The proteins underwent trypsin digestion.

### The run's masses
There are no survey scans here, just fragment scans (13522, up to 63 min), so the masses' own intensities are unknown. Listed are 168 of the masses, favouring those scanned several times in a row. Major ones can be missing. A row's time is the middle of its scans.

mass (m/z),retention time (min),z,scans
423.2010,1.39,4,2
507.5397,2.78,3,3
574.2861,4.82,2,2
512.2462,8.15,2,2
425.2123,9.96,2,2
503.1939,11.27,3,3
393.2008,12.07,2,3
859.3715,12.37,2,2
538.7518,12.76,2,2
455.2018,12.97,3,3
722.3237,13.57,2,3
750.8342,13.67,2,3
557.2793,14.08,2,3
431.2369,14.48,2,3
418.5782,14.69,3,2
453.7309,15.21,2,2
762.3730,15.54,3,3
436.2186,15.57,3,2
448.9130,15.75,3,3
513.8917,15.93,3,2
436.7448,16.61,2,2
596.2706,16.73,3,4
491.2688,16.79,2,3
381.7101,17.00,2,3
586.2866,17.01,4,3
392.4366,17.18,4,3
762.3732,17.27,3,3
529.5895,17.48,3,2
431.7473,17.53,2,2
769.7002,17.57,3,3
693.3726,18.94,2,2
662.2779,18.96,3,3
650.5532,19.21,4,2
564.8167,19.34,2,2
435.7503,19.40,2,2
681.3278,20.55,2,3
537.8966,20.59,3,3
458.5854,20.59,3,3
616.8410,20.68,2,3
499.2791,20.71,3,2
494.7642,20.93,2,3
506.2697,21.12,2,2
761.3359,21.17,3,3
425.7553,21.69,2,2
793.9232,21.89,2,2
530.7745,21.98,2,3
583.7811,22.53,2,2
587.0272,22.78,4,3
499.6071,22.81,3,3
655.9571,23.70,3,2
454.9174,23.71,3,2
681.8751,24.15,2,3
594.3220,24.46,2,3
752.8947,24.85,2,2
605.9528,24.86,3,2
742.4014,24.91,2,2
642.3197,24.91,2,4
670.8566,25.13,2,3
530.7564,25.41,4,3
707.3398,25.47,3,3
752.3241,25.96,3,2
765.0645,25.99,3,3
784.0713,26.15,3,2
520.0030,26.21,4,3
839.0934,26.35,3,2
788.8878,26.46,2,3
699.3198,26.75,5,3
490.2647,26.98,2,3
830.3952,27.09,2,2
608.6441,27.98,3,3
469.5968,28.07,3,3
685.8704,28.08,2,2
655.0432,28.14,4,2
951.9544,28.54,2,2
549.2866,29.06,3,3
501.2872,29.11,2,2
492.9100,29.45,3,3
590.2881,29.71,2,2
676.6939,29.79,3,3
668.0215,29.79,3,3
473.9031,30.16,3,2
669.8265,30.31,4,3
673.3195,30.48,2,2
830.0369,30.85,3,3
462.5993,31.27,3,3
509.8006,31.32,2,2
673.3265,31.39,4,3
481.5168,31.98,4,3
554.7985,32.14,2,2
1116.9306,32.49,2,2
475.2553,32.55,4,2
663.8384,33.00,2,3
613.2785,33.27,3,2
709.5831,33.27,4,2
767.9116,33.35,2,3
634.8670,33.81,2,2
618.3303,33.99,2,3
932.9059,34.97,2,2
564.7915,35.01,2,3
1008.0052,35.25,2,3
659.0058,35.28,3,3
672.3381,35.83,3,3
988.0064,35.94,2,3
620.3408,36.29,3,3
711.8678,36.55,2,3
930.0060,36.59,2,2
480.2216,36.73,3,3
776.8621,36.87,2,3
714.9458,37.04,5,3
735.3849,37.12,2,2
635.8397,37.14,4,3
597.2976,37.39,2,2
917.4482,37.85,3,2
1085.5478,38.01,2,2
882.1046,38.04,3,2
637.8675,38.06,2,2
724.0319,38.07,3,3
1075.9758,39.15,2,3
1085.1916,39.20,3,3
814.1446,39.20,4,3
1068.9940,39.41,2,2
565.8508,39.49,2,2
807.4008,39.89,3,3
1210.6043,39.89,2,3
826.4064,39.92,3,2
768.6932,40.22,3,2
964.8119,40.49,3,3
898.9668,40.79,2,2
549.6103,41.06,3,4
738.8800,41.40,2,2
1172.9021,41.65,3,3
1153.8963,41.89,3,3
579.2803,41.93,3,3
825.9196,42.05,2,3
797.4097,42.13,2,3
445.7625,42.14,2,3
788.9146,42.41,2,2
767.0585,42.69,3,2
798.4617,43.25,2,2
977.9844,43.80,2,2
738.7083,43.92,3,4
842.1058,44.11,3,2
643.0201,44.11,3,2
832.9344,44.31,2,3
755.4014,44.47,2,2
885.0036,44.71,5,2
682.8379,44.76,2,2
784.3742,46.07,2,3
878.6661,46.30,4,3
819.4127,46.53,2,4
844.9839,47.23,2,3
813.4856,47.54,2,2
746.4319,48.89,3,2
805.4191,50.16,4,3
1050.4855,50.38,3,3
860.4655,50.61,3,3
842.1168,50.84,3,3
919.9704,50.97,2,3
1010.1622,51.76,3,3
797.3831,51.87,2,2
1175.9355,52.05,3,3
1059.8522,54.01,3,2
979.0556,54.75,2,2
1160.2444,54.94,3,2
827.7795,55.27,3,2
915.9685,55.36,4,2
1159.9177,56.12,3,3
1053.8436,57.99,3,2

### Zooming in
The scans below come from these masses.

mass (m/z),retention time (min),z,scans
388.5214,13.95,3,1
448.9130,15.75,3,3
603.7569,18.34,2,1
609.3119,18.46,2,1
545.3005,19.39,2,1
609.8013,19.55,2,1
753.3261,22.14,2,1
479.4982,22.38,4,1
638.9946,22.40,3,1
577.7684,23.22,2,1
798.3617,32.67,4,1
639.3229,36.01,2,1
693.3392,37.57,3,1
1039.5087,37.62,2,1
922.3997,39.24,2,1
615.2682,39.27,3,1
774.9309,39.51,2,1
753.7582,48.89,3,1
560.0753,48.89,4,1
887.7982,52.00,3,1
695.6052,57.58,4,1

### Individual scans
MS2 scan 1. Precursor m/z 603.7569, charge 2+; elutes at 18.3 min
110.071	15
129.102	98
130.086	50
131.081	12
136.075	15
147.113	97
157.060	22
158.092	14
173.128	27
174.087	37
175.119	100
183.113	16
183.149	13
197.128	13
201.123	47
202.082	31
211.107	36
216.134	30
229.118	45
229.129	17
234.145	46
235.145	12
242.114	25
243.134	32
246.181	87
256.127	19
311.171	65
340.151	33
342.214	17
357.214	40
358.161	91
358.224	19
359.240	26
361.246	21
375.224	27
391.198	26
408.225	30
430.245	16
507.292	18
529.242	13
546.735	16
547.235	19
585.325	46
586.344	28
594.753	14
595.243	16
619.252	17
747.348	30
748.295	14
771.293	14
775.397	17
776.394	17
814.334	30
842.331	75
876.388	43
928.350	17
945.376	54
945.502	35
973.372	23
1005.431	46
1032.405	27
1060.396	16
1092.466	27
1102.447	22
Best match: unknown

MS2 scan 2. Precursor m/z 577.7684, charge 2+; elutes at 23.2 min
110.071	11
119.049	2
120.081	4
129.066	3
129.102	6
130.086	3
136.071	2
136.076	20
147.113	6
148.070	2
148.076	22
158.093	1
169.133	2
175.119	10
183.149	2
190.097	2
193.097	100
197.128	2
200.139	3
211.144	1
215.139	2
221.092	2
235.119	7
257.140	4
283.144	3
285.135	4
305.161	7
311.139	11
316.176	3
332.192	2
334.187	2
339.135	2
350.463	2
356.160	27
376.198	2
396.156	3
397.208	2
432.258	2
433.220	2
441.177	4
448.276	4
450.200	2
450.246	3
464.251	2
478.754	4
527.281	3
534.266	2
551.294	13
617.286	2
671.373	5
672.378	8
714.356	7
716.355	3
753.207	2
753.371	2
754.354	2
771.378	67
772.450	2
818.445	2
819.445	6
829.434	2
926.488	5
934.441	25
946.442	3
Best match: GYYGYTGAFR
Est. probability: 0.99
Peak assignments:
immonium F: 120.081
internal GA: 129.066
immonium Y: 136.076
y1-NH3: 158.093
y1: 175.119
a2: 193.097
b2: 221.092
y2-NH3: 305.161
a3: 356.160
y3-NH3: 376.198
y4-NH3: 433.220
b4: 441.177
y4: 450.246
y5-NH3: 534.266
y5: 551.294
y6: 714.356
y7-H2O: 753.371
y7-NH3: 754.354
y7: 771.378
y8: 934.441

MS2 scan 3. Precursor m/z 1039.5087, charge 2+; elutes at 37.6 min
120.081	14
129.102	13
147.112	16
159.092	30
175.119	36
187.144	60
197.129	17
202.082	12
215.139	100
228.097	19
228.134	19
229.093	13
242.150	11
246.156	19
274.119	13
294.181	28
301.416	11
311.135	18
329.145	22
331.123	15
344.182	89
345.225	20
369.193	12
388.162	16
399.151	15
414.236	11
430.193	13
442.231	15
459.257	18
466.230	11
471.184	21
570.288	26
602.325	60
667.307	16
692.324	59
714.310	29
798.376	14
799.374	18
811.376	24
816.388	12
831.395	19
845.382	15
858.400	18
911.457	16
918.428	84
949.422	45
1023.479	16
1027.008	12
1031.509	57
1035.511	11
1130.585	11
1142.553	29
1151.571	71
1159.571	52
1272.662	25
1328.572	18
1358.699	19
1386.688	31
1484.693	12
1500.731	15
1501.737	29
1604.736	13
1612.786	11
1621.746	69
Best match: TLEIPGNSDPNIIPEGDFK and a sodium ion in place of a proton (+21.982 Da), position not fixed by the fragments
Est. probability: 0.40
Peak assignments:
immonium F: 120.081
y1-H2O: 129.102
y1: 147.112
a2: 187.144
b2-H2O: 197.129
b2: 215.139
y2: 294.181
b3: 344.182
internal PEGD: 399.151
y4: 466.230
y6: 692.324
y15^2+: 811.376
b9: 949.422
a13: 1358.699
b13: 1386.688
b15: 1612.786
y15: 1621.746

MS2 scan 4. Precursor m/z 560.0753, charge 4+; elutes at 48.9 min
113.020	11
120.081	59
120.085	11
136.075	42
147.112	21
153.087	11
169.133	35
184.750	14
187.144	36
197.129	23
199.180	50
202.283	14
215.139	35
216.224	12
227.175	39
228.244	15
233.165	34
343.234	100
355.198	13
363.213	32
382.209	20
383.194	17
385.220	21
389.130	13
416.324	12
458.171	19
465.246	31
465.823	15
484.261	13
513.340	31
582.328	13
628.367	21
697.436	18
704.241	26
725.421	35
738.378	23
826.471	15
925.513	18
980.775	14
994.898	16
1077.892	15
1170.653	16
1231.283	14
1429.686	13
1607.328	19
Best match: LLPVGQTVFITIETPDGIPVK
Est. probability: 0.90
Peak assignments:
immonium F: 120.081
y1: 147.112
a2: 199.180
b2: 227.175
y3: 343.234
y7^2+: 363.213
internal PVGQ: 382.209
internal PDGI: 383.194
y5: 513.340
internal PVGQTV: 582.328
y6: 628.367
y7: 725.421
y8: 826.471

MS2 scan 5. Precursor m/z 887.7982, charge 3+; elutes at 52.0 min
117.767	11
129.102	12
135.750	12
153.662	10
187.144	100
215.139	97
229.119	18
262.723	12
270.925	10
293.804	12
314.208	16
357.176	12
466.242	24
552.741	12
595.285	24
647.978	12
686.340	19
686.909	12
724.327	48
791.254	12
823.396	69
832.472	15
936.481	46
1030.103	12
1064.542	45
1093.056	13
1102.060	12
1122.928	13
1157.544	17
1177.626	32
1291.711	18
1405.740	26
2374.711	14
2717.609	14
Best match: TLVEQQDNSIKDLLQIVEEQYR
Est. probability: 0.99
Peak assignments:
a2: 187.144
b2: 215.139
internal VE: 229.119
b3: 314.208
internal VEQ: 357.176
y3: 466.242
y4: 595.285
b12^2+: 686.340
y5: 724.327
y6: 823.396
y7: 936.481
y8: 1064.542
y9: 1177.626
y11: 1405.740

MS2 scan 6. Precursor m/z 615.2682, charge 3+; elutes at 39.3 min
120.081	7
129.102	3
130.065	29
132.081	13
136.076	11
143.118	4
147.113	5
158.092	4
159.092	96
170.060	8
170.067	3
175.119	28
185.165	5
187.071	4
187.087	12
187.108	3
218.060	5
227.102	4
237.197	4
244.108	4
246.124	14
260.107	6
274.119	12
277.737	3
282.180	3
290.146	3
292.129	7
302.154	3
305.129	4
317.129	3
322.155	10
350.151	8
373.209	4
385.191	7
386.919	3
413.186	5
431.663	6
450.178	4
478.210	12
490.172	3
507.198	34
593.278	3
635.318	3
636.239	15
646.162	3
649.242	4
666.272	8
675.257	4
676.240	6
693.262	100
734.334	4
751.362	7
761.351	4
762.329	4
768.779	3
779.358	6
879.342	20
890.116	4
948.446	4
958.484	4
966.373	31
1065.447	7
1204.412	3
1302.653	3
Best match: WYQMGIVSWGEGC[Carbamidomethyl]DR
Est. probability: 0.99
Peak assignments:
immonium Y: 136.076
y1-NH3: 158.092
immonium W: 159.092
y1: 175.119
internal GE: 187.071
internal VS: 187.108
internal GC[Carbamidomethyl]: 218.060
internal WG: 244.108
internal SW-CO: 246.124
internal QM: 260.107
internal SW: 274.119
y2: 290.146
internal YQ: 292.129
internal MGI: 302.154
internal QMG: 317.129
a2: 322.155
b2: 350.151
y7-NH3^2+: 431.663
y3: 450.178
b3: 478.210
y4-NH3: 490.172
y4: 507.198
y5: 636.239
b5-NH3: 649.242
b5: 666.272
y6-H2O: 675.257
y6-NH3: 676.240
y6: 693.262
a6: 751.362
b6-H2O: 761.351
b6-NH3: 762.329
b6: 779.358
y7: 879.342
y8: 966.373
y9: 1065.447

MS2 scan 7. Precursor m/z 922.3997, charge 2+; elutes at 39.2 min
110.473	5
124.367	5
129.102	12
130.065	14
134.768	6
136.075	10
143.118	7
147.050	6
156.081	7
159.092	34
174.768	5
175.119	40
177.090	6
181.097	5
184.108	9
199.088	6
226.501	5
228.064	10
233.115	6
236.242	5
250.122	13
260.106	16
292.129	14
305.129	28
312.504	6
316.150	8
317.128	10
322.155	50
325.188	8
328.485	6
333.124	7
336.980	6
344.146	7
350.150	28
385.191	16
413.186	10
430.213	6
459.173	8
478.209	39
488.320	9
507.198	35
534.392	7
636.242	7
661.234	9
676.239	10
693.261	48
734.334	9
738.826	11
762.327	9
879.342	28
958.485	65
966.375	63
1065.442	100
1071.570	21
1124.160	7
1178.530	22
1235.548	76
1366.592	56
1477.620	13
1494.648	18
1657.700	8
The same neutral mass as scan 6, in a different charge state and at about the same time. Recurring here: scan 6's b3, y1, y4, y5, y6, y7, y8 and y9.
Best match: WYQMGIVSWGEGC[Carbamidomethyl]DR
Est. probability: 0.99
Peak assignments:
immonium Y: 136.075
immonium W: 159.092
y1: 175.119
internal QM: 260.106
internal YQ: 292.129
internal QMG: 317.128
a2: 322.155
b2: 350.150
internal QMGI: 430.213
b3: 478.209
y4: 507.198
y5: 636.242
y6-NH3: 676.239
y6: 693.261
y13-H2O^2+: 738.826
b6-NH3: 762.327
y7: 879.342
y8: 966.375
y9: 1065.442
y10: 1178.530
y11: 1235.548
y12: 1366.592
y13-NH3: 1477.620
y13: 1494.648
y14: 1657.700

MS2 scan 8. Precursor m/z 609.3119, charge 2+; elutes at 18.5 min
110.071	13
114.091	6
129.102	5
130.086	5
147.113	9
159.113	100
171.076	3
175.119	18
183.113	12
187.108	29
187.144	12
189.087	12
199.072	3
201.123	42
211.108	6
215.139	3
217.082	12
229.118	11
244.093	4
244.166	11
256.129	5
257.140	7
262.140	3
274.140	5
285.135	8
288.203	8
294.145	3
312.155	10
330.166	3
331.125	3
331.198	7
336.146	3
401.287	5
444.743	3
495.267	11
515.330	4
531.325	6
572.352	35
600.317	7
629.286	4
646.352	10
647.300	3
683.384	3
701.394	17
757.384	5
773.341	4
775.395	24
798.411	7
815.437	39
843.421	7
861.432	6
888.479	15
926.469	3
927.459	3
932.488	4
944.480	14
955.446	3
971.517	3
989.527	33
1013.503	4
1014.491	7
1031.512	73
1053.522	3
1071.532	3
Best match: SVSENEGNLLR
Est. probability: 0.99
Peak assignments:
a2: 159.113
y1: 175.119
b2: 187.108
internal SE-CO: 189.087
internal SE-H2O: 199.072
internal SE: 217.082
internal EN: 244.093
b3-H2O: 256.129
b3: 274.140
y2: 288.203
internal SEN: 331.125
y3: 401.287
y4: 515.330
y5: 572.352
y6-H2O: 683.384
y6: 701.394
y7-NH3: 798.411
y7: 815.437
y8-H2O: 926.469
y8-NH3: 927.459
y8: 944.480
y9-H2O: 1013.503
y9-NH3: 1014.491
y9: 1031.512
Probable co-eluting peptide: EVTLEDRLDK/2 at m/z 609.32, with y1 147.113, b2 229.118, y2 262.140, b3 330.166, y4 531.325, y5 646.352, y6 775.395, b7 843.421, y7 888.479, y8 989.527, b9 1071.532

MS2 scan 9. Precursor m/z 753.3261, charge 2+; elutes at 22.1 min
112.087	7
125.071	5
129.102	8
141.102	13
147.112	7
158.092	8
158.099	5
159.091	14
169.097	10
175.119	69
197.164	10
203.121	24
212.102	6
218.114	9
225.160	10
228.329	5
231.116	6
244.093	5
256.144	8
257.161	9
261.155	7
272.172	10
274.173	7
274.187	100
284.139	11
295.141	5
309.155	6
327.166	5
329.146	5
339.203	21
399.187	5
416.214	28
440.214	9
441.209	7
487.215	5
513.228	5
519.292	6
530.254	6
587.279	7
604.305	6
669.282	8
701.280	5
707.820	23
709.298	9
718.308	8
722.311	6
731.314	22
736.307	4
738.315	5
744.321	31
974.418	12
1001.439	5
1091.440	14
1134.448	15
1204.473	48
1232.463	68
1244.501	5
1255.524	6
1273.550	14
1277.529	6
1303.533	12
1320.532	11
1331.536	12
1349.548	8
Best match: none found

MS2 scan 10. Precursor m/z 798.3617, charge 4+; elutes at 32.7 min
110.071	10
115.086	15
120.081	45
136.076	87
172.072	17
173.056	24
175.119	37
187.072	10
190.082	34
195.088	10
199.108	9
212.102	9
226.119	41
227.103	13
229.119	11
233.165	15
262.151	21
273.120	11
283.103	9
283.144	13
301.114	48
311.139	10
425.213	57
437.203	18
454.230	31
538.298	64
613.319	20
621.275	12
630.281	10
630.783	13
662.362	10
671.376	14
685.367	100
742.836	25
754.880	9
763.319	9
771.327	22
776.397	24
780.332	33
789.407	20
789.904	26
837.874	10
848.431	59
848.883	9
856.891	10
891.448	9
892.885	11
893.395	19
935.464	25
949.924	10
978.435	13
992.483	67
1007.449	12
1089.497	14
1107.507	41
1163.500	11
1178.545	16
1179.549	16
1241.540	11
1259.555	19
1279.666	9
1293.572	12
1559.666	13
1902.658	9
Best match: N[Deamidated]GQPESEDKYHTTAPQLDADGSYFLYSR
Est. probability: 0.95
Peak assignments:
immonium H: 110.071
immonium F: 120.081
immonium Y: 136.076
b2: 173.056
y1: 175.119
internal DA: 187.072
internal PE-CO: 199.108
internal QP: 226.119
internal PE: 227.103
internal LD: 229.119
y2: 262.151
a3: 273.120
b3-H2O: 283.103
internal YF-CO: 283.144
b3: 301.114
internal YF: 311.139
y3: 425.213
internal PQLD: 454.230
y4: 538.298
y5: 685.367
b14-H2O^2+: 771.327
b14^2+: 780.332
y6: 848.431
b16^2+: 892.885
y7: 935.464
y8: 992.483
y9-H2O: 1089.497
y9: 1107.507
b22-NH3^2+: 1163.500
y10: 1178.545
y10 M+1: 1179.549
y11: 1293.572
b14: 1559.666

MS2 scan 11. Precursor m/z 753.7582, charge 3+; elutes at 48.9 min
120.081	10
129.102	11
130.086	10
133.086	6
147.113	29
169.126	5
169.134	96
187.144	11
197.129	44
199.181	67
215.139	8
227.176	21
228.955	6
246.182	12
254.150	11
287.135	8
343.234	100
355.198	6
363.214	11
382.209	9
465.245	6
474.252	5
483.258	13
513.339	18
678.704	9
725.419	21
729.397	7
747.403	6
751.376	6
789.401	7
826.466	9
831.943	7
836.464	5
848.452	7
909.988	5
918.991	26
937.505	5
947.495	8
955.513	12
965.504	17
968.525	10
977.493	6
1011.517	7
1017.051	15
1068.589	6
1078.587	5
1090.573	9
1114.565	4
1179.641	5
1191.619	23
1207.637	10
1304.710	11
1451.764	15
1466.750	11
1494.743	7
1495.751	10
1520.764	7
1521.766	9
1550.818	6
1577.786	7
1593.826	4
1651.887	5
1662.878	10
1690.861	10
Relative to scan 4, the neutral mass is about 21.98 Da heavier. Shared peaks include that scan's b2, y1, y3, y5, y7, y7^2+ and y8.
Best match: LLPVGQTVFITIETPDGIPVK with a sodium ion in place of a proton (+21.982 Da); the site is not settled
Est. probability: 0.90
Peak assignments:
immonium F: 120.081
y1-H2O: 129.102
y1-NH3: 130.086
y1: 147.113
internal PV-CO: 169.134
internal IT-CO: 187.144
internal PV: 197.129
a2: 199.181
internal IT: 215.139
b2: 227.176
y2: 246.182
internal PVG: 254.150
internal GQT: 287.135
y3: 343.234
y7^2+: 363.214
internal PVGQ: 382.209
internal PVGQT: 483.258
y5: 513.339
y7: 725.419
y8: 826.466
y17-H2O^2+: 909.988
y17^2+: 918.991
y18^2+: 968.525
y9: 977.493
y19^2+: 1017.051
y10: 1090.573
y11: 1191.619
y12: 1304.710
y13: 1451.764
y15: 1651.887

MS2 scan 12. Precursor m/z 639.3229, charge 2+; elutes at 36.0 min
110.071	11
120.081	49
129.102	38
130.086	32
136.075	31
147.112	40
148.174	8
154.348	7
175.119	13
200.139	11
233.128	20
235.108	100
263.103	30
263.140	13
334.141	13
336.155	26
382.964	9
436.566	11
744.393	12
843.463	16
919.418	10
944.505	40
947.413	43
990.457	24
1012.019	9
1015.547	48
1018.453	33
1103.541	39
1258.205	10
Best match: DFATVYVEAIK and a sodium ion in place of a proton (+21.982 Da), position not fixed by the fragments
Est. probability: 0.90
Peak assignments:
immonium F: 120.081
y1-H2O: 129.102
y1-NH3: 130.086
immonium Y: 136.075
y1: 147.112
a2: 235.108
b2: 263.103
internal VY: 263.140
b3: 334.141
internal E[Cation:Na]AI: 336.155
y6: 744.393
y7: 843.463
a8: 919.418
y8: 944.505
b8: 947.413
a9: 990.457
y9: 1015.547
b9: 1018.453

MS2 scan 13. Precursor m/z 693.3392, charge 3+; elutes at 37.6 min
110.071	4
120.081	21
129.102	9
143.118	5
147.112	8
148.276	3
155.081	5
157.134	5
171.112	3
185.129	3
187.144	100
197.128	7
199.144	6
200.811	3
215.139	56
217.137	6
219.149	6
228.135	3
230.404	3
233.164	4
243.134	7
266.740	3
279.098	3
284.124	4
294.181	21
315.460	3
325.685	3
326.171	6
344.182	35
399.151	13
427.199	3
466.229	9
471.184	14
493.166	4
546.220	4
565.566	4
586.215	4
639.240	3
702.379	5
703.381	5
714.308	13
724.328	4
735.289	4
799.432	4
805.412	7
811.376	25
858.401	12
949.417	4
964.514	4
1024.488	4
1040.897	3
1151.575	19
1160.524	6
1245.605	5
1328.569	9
Best match: TLEIPGNSDPNIIPEGDFK, carrying a sodium ion in place of a proton (+21.982 Da) at an undetermined site
Est. probability: 0.90
Peak assignments:
immonium F: 120.081
y1-H2O: 129.102
y1: 147.112
internal PG: 155.081
a2: 187.144
b2-H2O: 197.128
b2: 215.139
internal NI: 228.135
internal LE: 243.134
y2: 294.181
b3-H2O: 326.171
b3: 344.182
y4: 466.229
internal PGNSD: 471.184
y6: 714.308
y15^2+: 811.376
b10: 1024.488
y10: 1151.575

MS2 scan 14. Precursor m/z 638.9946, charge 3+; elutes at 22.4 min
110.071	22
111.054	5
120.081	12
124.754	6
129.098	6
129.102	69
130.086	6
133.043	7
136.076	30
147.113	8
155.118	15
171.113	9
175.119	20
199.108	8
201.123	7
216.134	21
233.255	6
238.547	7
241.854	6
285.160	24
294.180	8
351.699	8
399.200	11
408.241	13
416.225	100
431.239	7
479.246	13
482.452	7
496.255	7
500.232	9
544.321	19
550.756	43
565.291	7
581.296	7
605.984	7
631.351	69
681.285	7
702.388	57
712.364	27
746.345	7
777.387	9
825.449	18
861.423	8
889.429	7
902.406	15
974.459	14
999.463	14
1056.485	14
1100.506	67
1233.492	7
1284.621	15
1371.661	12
Best match: TPVREELC[Carbamidomethyl]DLASKPGSR
Est. probability: 0.99
Peak assignments:
immonium C(cam): 133.043
a2: 171.113
y1: 175.119
b2: 199.108
internal SK: 216.134
y7^2+: 351.699
y4-NH3: 399.200
y8^2+: 408.241
y4: 416.225
y5: 544.321
b9^2+: 550.756
y6: 631.351
y7: 702.388
b6: 712.364
b7: 825.449
b9: 1100.506
b11: 1284.621
b12: 1371.661

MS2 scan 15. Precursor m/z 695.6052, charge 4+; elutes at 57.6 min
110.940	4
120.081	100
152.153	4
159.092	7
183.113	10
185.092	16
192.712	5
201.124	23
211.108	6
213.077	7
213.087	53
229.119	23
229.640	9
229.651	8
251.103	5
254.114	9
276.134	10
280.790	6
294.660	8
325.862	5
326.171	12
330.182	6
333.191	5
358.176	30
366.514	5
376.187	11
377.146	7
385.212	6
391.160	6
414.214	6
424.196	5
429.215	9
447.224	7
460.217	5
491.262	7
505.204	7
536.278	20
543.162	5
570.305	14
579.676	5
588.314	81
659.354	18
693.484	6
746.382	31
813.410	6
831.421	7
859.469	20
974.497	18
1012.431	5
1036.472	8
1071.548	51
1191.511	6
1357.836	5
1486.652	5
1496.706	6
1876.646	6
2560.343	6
Best match: EVFAPSSIFQDNFLIPDISAPGTWK
Est. probability: 0.99
Peak assignments:
immonium F: 120.081
immonium W: 159.092
internal PS: 185.092
a2: 201.124
b2-H2O: 211.108
internal PD: 213.087
b2: 229.119
internal FQ: 276.134
y5^2+: 294.660
internal IPD: 326.171
y6^2+: 330.182
y2: 333.191
b3-H2O: 358.176
b3: 376.187
internal DNF: 377.146
internal FQD: 391.160
b4-H2O: 429.215
b4: 447.224
y4: 491.262
internal FQDN: 505.204
y10^2+: 536.278
y5-H2O: 570.305
y5: 588.314
y6: 659.354
y7: 746.382
b8-H2O: 813.410
b8: 831.421
y8: 859.469
y9: 974.497
y10: 1071.548

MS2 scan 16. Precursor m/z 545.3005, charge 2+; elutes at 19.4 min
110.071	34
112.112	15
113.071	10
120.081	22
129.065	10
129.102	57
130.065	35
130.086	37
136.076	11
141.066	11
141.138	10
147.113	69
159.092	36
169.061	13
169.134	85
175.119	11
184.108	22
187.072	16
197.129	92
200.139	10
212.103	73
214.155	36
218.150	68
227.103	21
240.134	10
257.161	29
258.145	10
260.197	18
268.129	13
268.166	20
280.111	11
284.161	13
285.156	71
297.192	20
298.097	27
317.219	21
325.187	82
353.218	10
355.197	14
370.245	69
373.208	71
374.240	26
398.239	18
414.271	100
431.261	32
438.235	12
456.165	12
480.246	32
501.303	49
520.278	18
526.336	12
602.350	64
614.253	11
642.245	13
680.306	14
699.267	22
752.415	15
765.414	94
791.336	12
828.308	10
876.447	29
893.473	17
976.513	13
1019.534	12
Best match: [Delta:H(2)C(2)]-LGQYTSPVAK
Est. probability: 0.80
Peak assignments:
a1: 112.112
y1-H2O: 129.102
y1-NH3: 130.086
immonium Y: 136.076
y1: 147.113
a2: 169.134
b2: 197.129
y2-H2O: 200.139
y2: 218.150
internal PVA: 268.166
internal SPV: 284.161
a3: 297.192
y3: 317.219
b3: 325.187
internal SPVA: 355.197
y4: 414.271
y8-H2O^2+: 438.235
y5: 501.303
y6: 602.350
y7: 765.414
y8-NH3: 876.447
y8: 893.473

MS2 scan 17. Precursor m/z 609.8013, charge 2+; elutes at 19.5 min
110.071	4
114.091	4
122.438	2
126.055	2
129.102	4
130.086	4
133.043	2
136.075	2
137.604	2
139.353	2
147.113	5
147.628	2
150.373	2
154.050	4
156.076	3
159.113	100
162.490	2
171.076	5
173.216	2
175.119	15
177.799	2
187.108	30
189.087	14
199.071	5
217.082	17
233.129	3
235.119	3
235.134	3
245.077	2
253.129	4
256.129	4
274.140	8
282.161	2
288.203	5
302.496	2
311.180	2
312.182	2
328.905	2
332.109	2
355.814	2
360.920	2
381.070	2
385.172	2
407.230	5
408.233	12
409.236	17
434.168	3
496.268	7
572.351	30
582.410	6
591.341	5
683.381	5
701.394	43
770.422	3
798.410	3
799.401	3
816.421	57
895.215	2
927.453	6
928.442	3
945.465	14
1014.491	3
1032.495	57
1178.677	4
Relative to scan 8, this peptide measures about 0.98 Da heavier. Recurring here: that scan's b2, b3, y1, y2, y5 and y6. Moved by the same mass: that scan's y7 to 816.421, y8 to 945.465, y9 to 1032.495.
Best match: SVSEN[Deamidated]EGNLLR
Est. probability: 0.99
Peak assignments:
a2: 159.113
y1: 175.119
b2: 187.108
internal SE-CO: 189.087
internal SE-H2O: 199.071
internal SE: 217.082
internal EN[Deamidated]: 245.077
b3-H2O: 256.129
b3: 274.140
y2: 288.203
internal SEN[Deamidated]: 332.109
b4-H2O: 385.172
y5: 572.351
y6-H2O: 683.381
y6: 701.394
y7-H2O: 798.410
y7-NH3: 799.401
y7: 816.421
y8-H2O: 927.453
y8-NH3: 928.442
y8: 945.465
y9-H2O: 1014.491
y9: 1032.495

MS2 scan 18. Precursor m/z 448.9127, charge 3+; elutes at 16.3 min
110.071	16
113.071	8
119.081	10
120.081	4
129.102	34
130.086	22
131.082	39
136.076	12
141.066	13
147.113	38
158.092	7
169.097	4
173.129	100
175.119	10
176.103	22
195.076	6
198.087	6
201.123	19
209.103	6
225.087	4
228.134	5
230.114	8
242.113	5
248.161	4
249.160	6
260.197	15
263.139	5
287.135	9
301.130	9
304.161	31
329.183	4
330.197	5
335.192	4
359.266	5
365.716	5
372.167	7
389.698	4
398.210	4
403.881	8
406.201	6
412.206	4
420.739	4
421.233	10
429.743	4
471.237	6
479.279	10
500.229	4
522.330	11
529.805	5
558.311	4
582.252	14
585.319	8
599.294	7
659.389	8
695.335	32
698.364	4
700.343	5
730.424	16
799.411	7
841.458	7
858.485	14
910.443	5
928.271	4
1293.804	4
Best match: [Carbamidomethyl]-TQTVQAHYVLK
Est. probability: 0.70
Peak assignments:
immonium H: 110.071
y1-H2O: 129.102
y1-NH3: 130.086
a1: 131.082
immonium Y: 136.076
y1: 147.113
y2: 260.197
b2: 287.135
internal QTV: 329.183
y5^2+: 330.197
y3: 359.266
y6^2+: 365.716
internal AHY: 372.167
b7^2+: 412.206
y7-NH3^2+: 421.233
y7^2+: 429.743
internal AHYV: 471.237
y8^2+: 479.279
internal QAHY: 500.229
y4: 522.330
y9^2+: 529.805
y10-NH3^2+: 585.319
y5: 659.389
y6: 730.424
y7-NH3: 841.458
y7: 858.485

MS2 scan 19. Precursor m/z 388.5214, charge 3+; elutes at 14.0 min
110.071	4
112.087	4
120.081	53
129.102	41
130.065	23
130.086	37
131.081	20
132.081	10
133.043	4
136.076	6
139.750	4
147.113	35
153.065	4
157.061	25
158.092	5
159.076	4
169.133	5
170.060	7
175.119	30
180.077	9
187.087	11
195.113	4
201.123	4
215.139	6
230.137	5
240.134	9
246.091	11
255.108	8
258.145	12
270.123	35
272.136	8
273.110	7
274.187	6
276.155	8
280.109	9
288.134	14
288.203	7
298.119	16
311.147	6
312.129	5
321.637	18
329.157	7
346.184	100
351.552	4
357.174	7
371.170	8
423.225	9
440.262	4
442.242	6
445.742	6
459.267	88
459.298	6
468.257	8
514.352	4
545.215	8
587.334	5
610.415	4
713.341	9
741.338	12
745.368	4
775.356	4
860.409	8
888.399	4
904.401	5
Best match: [Delta:H(2)C(2)]-SC[Carbamidomethyl]DRPVFEK
Est. probability: 0.85
Peak assignments:
immonium R-NH3: 112.087
immonium F: 120.081
y1-H2O: 129.102
y1-NH3: 130.086
immonium C(cam): 133.043
y1: 147.113
a2: 246.091
y2-H2O: 258.145
b4^2+: 273.110
y2: 276.155
b5^2+: 321.637
b6^2+: 371.170
y3: 423.225
y7^2+: 445.742
internal DRPV: 468.257
b4: 545.215
a6: 713.341
b6: 741.338
a7: 860.409
b7: 888.399

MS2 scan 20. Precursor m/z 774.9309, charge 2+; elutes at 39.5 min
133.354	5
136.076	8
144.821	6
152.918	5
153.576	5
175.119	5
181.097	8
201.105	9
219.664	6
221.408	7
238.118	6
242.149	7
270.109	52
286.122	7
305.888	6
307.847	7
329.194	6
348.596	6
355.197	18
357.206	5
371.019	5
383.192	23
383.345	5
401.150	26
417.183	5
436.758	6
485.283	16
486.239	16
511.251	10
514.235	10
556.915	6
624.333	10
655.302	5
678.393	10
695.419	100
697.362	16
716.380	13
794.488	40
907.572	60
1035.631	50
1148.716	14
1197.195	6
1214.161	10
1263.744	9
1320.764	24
Best match: MPGDIQLVPIGVGPR
Est. probability: 0.99
Peak assignments:
y1: 175.119
a2: 201.105
internal IQ: 242.149
internal PGD: 270.109
b3: 286.122
y3: 329.194
internal PGDI: 383.192
b4: 401.150
y5: 485.283
a5: 486.239
internal PGDIQ: 511.251
b5: 514.235
internal PGDIQL: 624.333
y7-NH3: 678.393
y7: 695.419
y8: 794.488
y9: 907.572
y10: 1035.631
y11: 1148.716
y12: 1263.744
y13: 1320.764

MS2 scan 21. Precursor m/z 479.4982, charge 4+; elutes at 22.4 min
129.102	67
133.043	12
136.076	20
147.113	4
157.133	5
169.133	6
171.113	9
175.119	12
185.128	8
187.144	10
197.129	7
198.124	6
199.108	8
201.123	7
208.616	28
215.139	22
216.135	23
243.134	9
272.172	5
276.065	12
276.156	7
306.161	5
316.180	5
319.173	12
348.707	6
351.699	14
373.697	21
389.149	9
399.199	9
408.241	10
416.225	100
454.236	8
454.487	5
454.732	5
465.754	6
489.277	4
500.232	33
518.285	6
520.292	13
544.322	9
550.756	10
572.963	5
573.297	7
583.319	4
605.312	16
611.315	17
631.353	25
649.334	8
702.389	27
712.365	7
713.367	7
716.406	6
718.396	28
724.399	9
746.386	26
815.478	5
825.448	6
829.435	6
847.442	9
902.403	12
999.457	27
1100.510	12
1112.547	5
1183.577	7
Same neutral mass as scan 14, at another charge and at about the same time. Recurring here: scan 14's b9^2+, y1, y4, y5, y6, y7, y7^2+ and y8^2+.
Best match: TPVREELC[Carbamidomethyl]DLASKPGSR
Est. probability: 0.99
Peak assignments:
immonium C(cam): 133.043
a2: 171.113
y1: 175.119
b2: 199.108
y4^2+: 208.616
y6^2+: 316.180
y3: 319.173
y7^2+: 351.699
internal LC[Carbamidomethyl]D: 389.149
y4-NH3: 399.199
y8^2+: 408.241
y4: 416.225
y16^4+: 454.236
y16^4+ M+1: 454.487
y9^2+: 465.754
y5: 544.322
b9^2+: 550.756
y15^3+: 572.963
y15^3+ M+1: 573.297
b5: 583.319
y16^3+: 605.312
internal PVREE: 611.315
y6: 631.353
y7: 702.389
b6: 712.365
internal PVREEL: 724.399
y8: 815.478
b7: 825.448
b9: 1100.510

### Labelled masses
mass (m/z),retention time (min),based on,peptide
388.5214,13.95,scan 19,[Delta:H(2)C(2)]-SC[Carbamidomethyl]DRPVFEK
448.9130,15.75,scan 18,[Carbamidomethyl]-TQTVQAHYVLK (uncertain)
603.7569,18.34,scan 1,unlabelled
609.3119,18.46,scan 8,SVSENEGNLLR
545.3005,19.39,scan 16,[Delta:H(2)C(2)]-LGQYTSPVAK (uncertain)
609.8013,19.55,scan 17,SVSEN[Deamidated]EGNLLR
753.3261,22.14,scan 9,unlabelled
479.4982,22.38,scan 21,TPVREELC[Carbamidomethyl]DLASKPGSR
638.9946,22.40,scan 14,TPVREELC[Carbamidomethyl]DLASKPGSR
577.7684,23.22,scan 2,GYYGYTGAFR
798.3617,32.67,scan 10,N[Deamidated]GQPESEDKYHTTAPQLDADGSYFLYSR
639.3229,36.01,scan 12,DFATVYVEAIK with a sodium ion in place of a proton (+21.982 Da); the site is not settled
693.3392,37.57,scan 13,"TLEIPGNSDPNIIPEGDFK plus a sodium ion in place of a proton (+21.982 Da), site not determined"
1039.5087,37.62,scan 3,TLEIPGNSDPNIIPEGDFK with a sodium ion in place of a proton (+21.982 Da); the site is not settled (only a guess)
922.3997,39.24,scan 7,WYQMGIVSWGEGC[Carbamidomethyl]DR
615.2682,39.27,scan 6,WYQMGIVSWGEGC[Carbamidomethyl]DR
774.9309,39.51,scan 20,MPGDIQLVPIGVGPR
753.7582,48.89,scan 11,"LLPVGQTVFITIETPDGIPVK and a sodium ion in place of a proton (+21.982 Da), position not fixed by the fragments"
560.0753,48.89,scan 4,LLPVGQTVFITIETPDGIPVK
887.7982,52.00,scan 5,TLVEQQDNSIKDLLQIVEEQYR
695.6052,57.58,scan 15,EVFAPSSIFQDNFLIPDISAPGTWK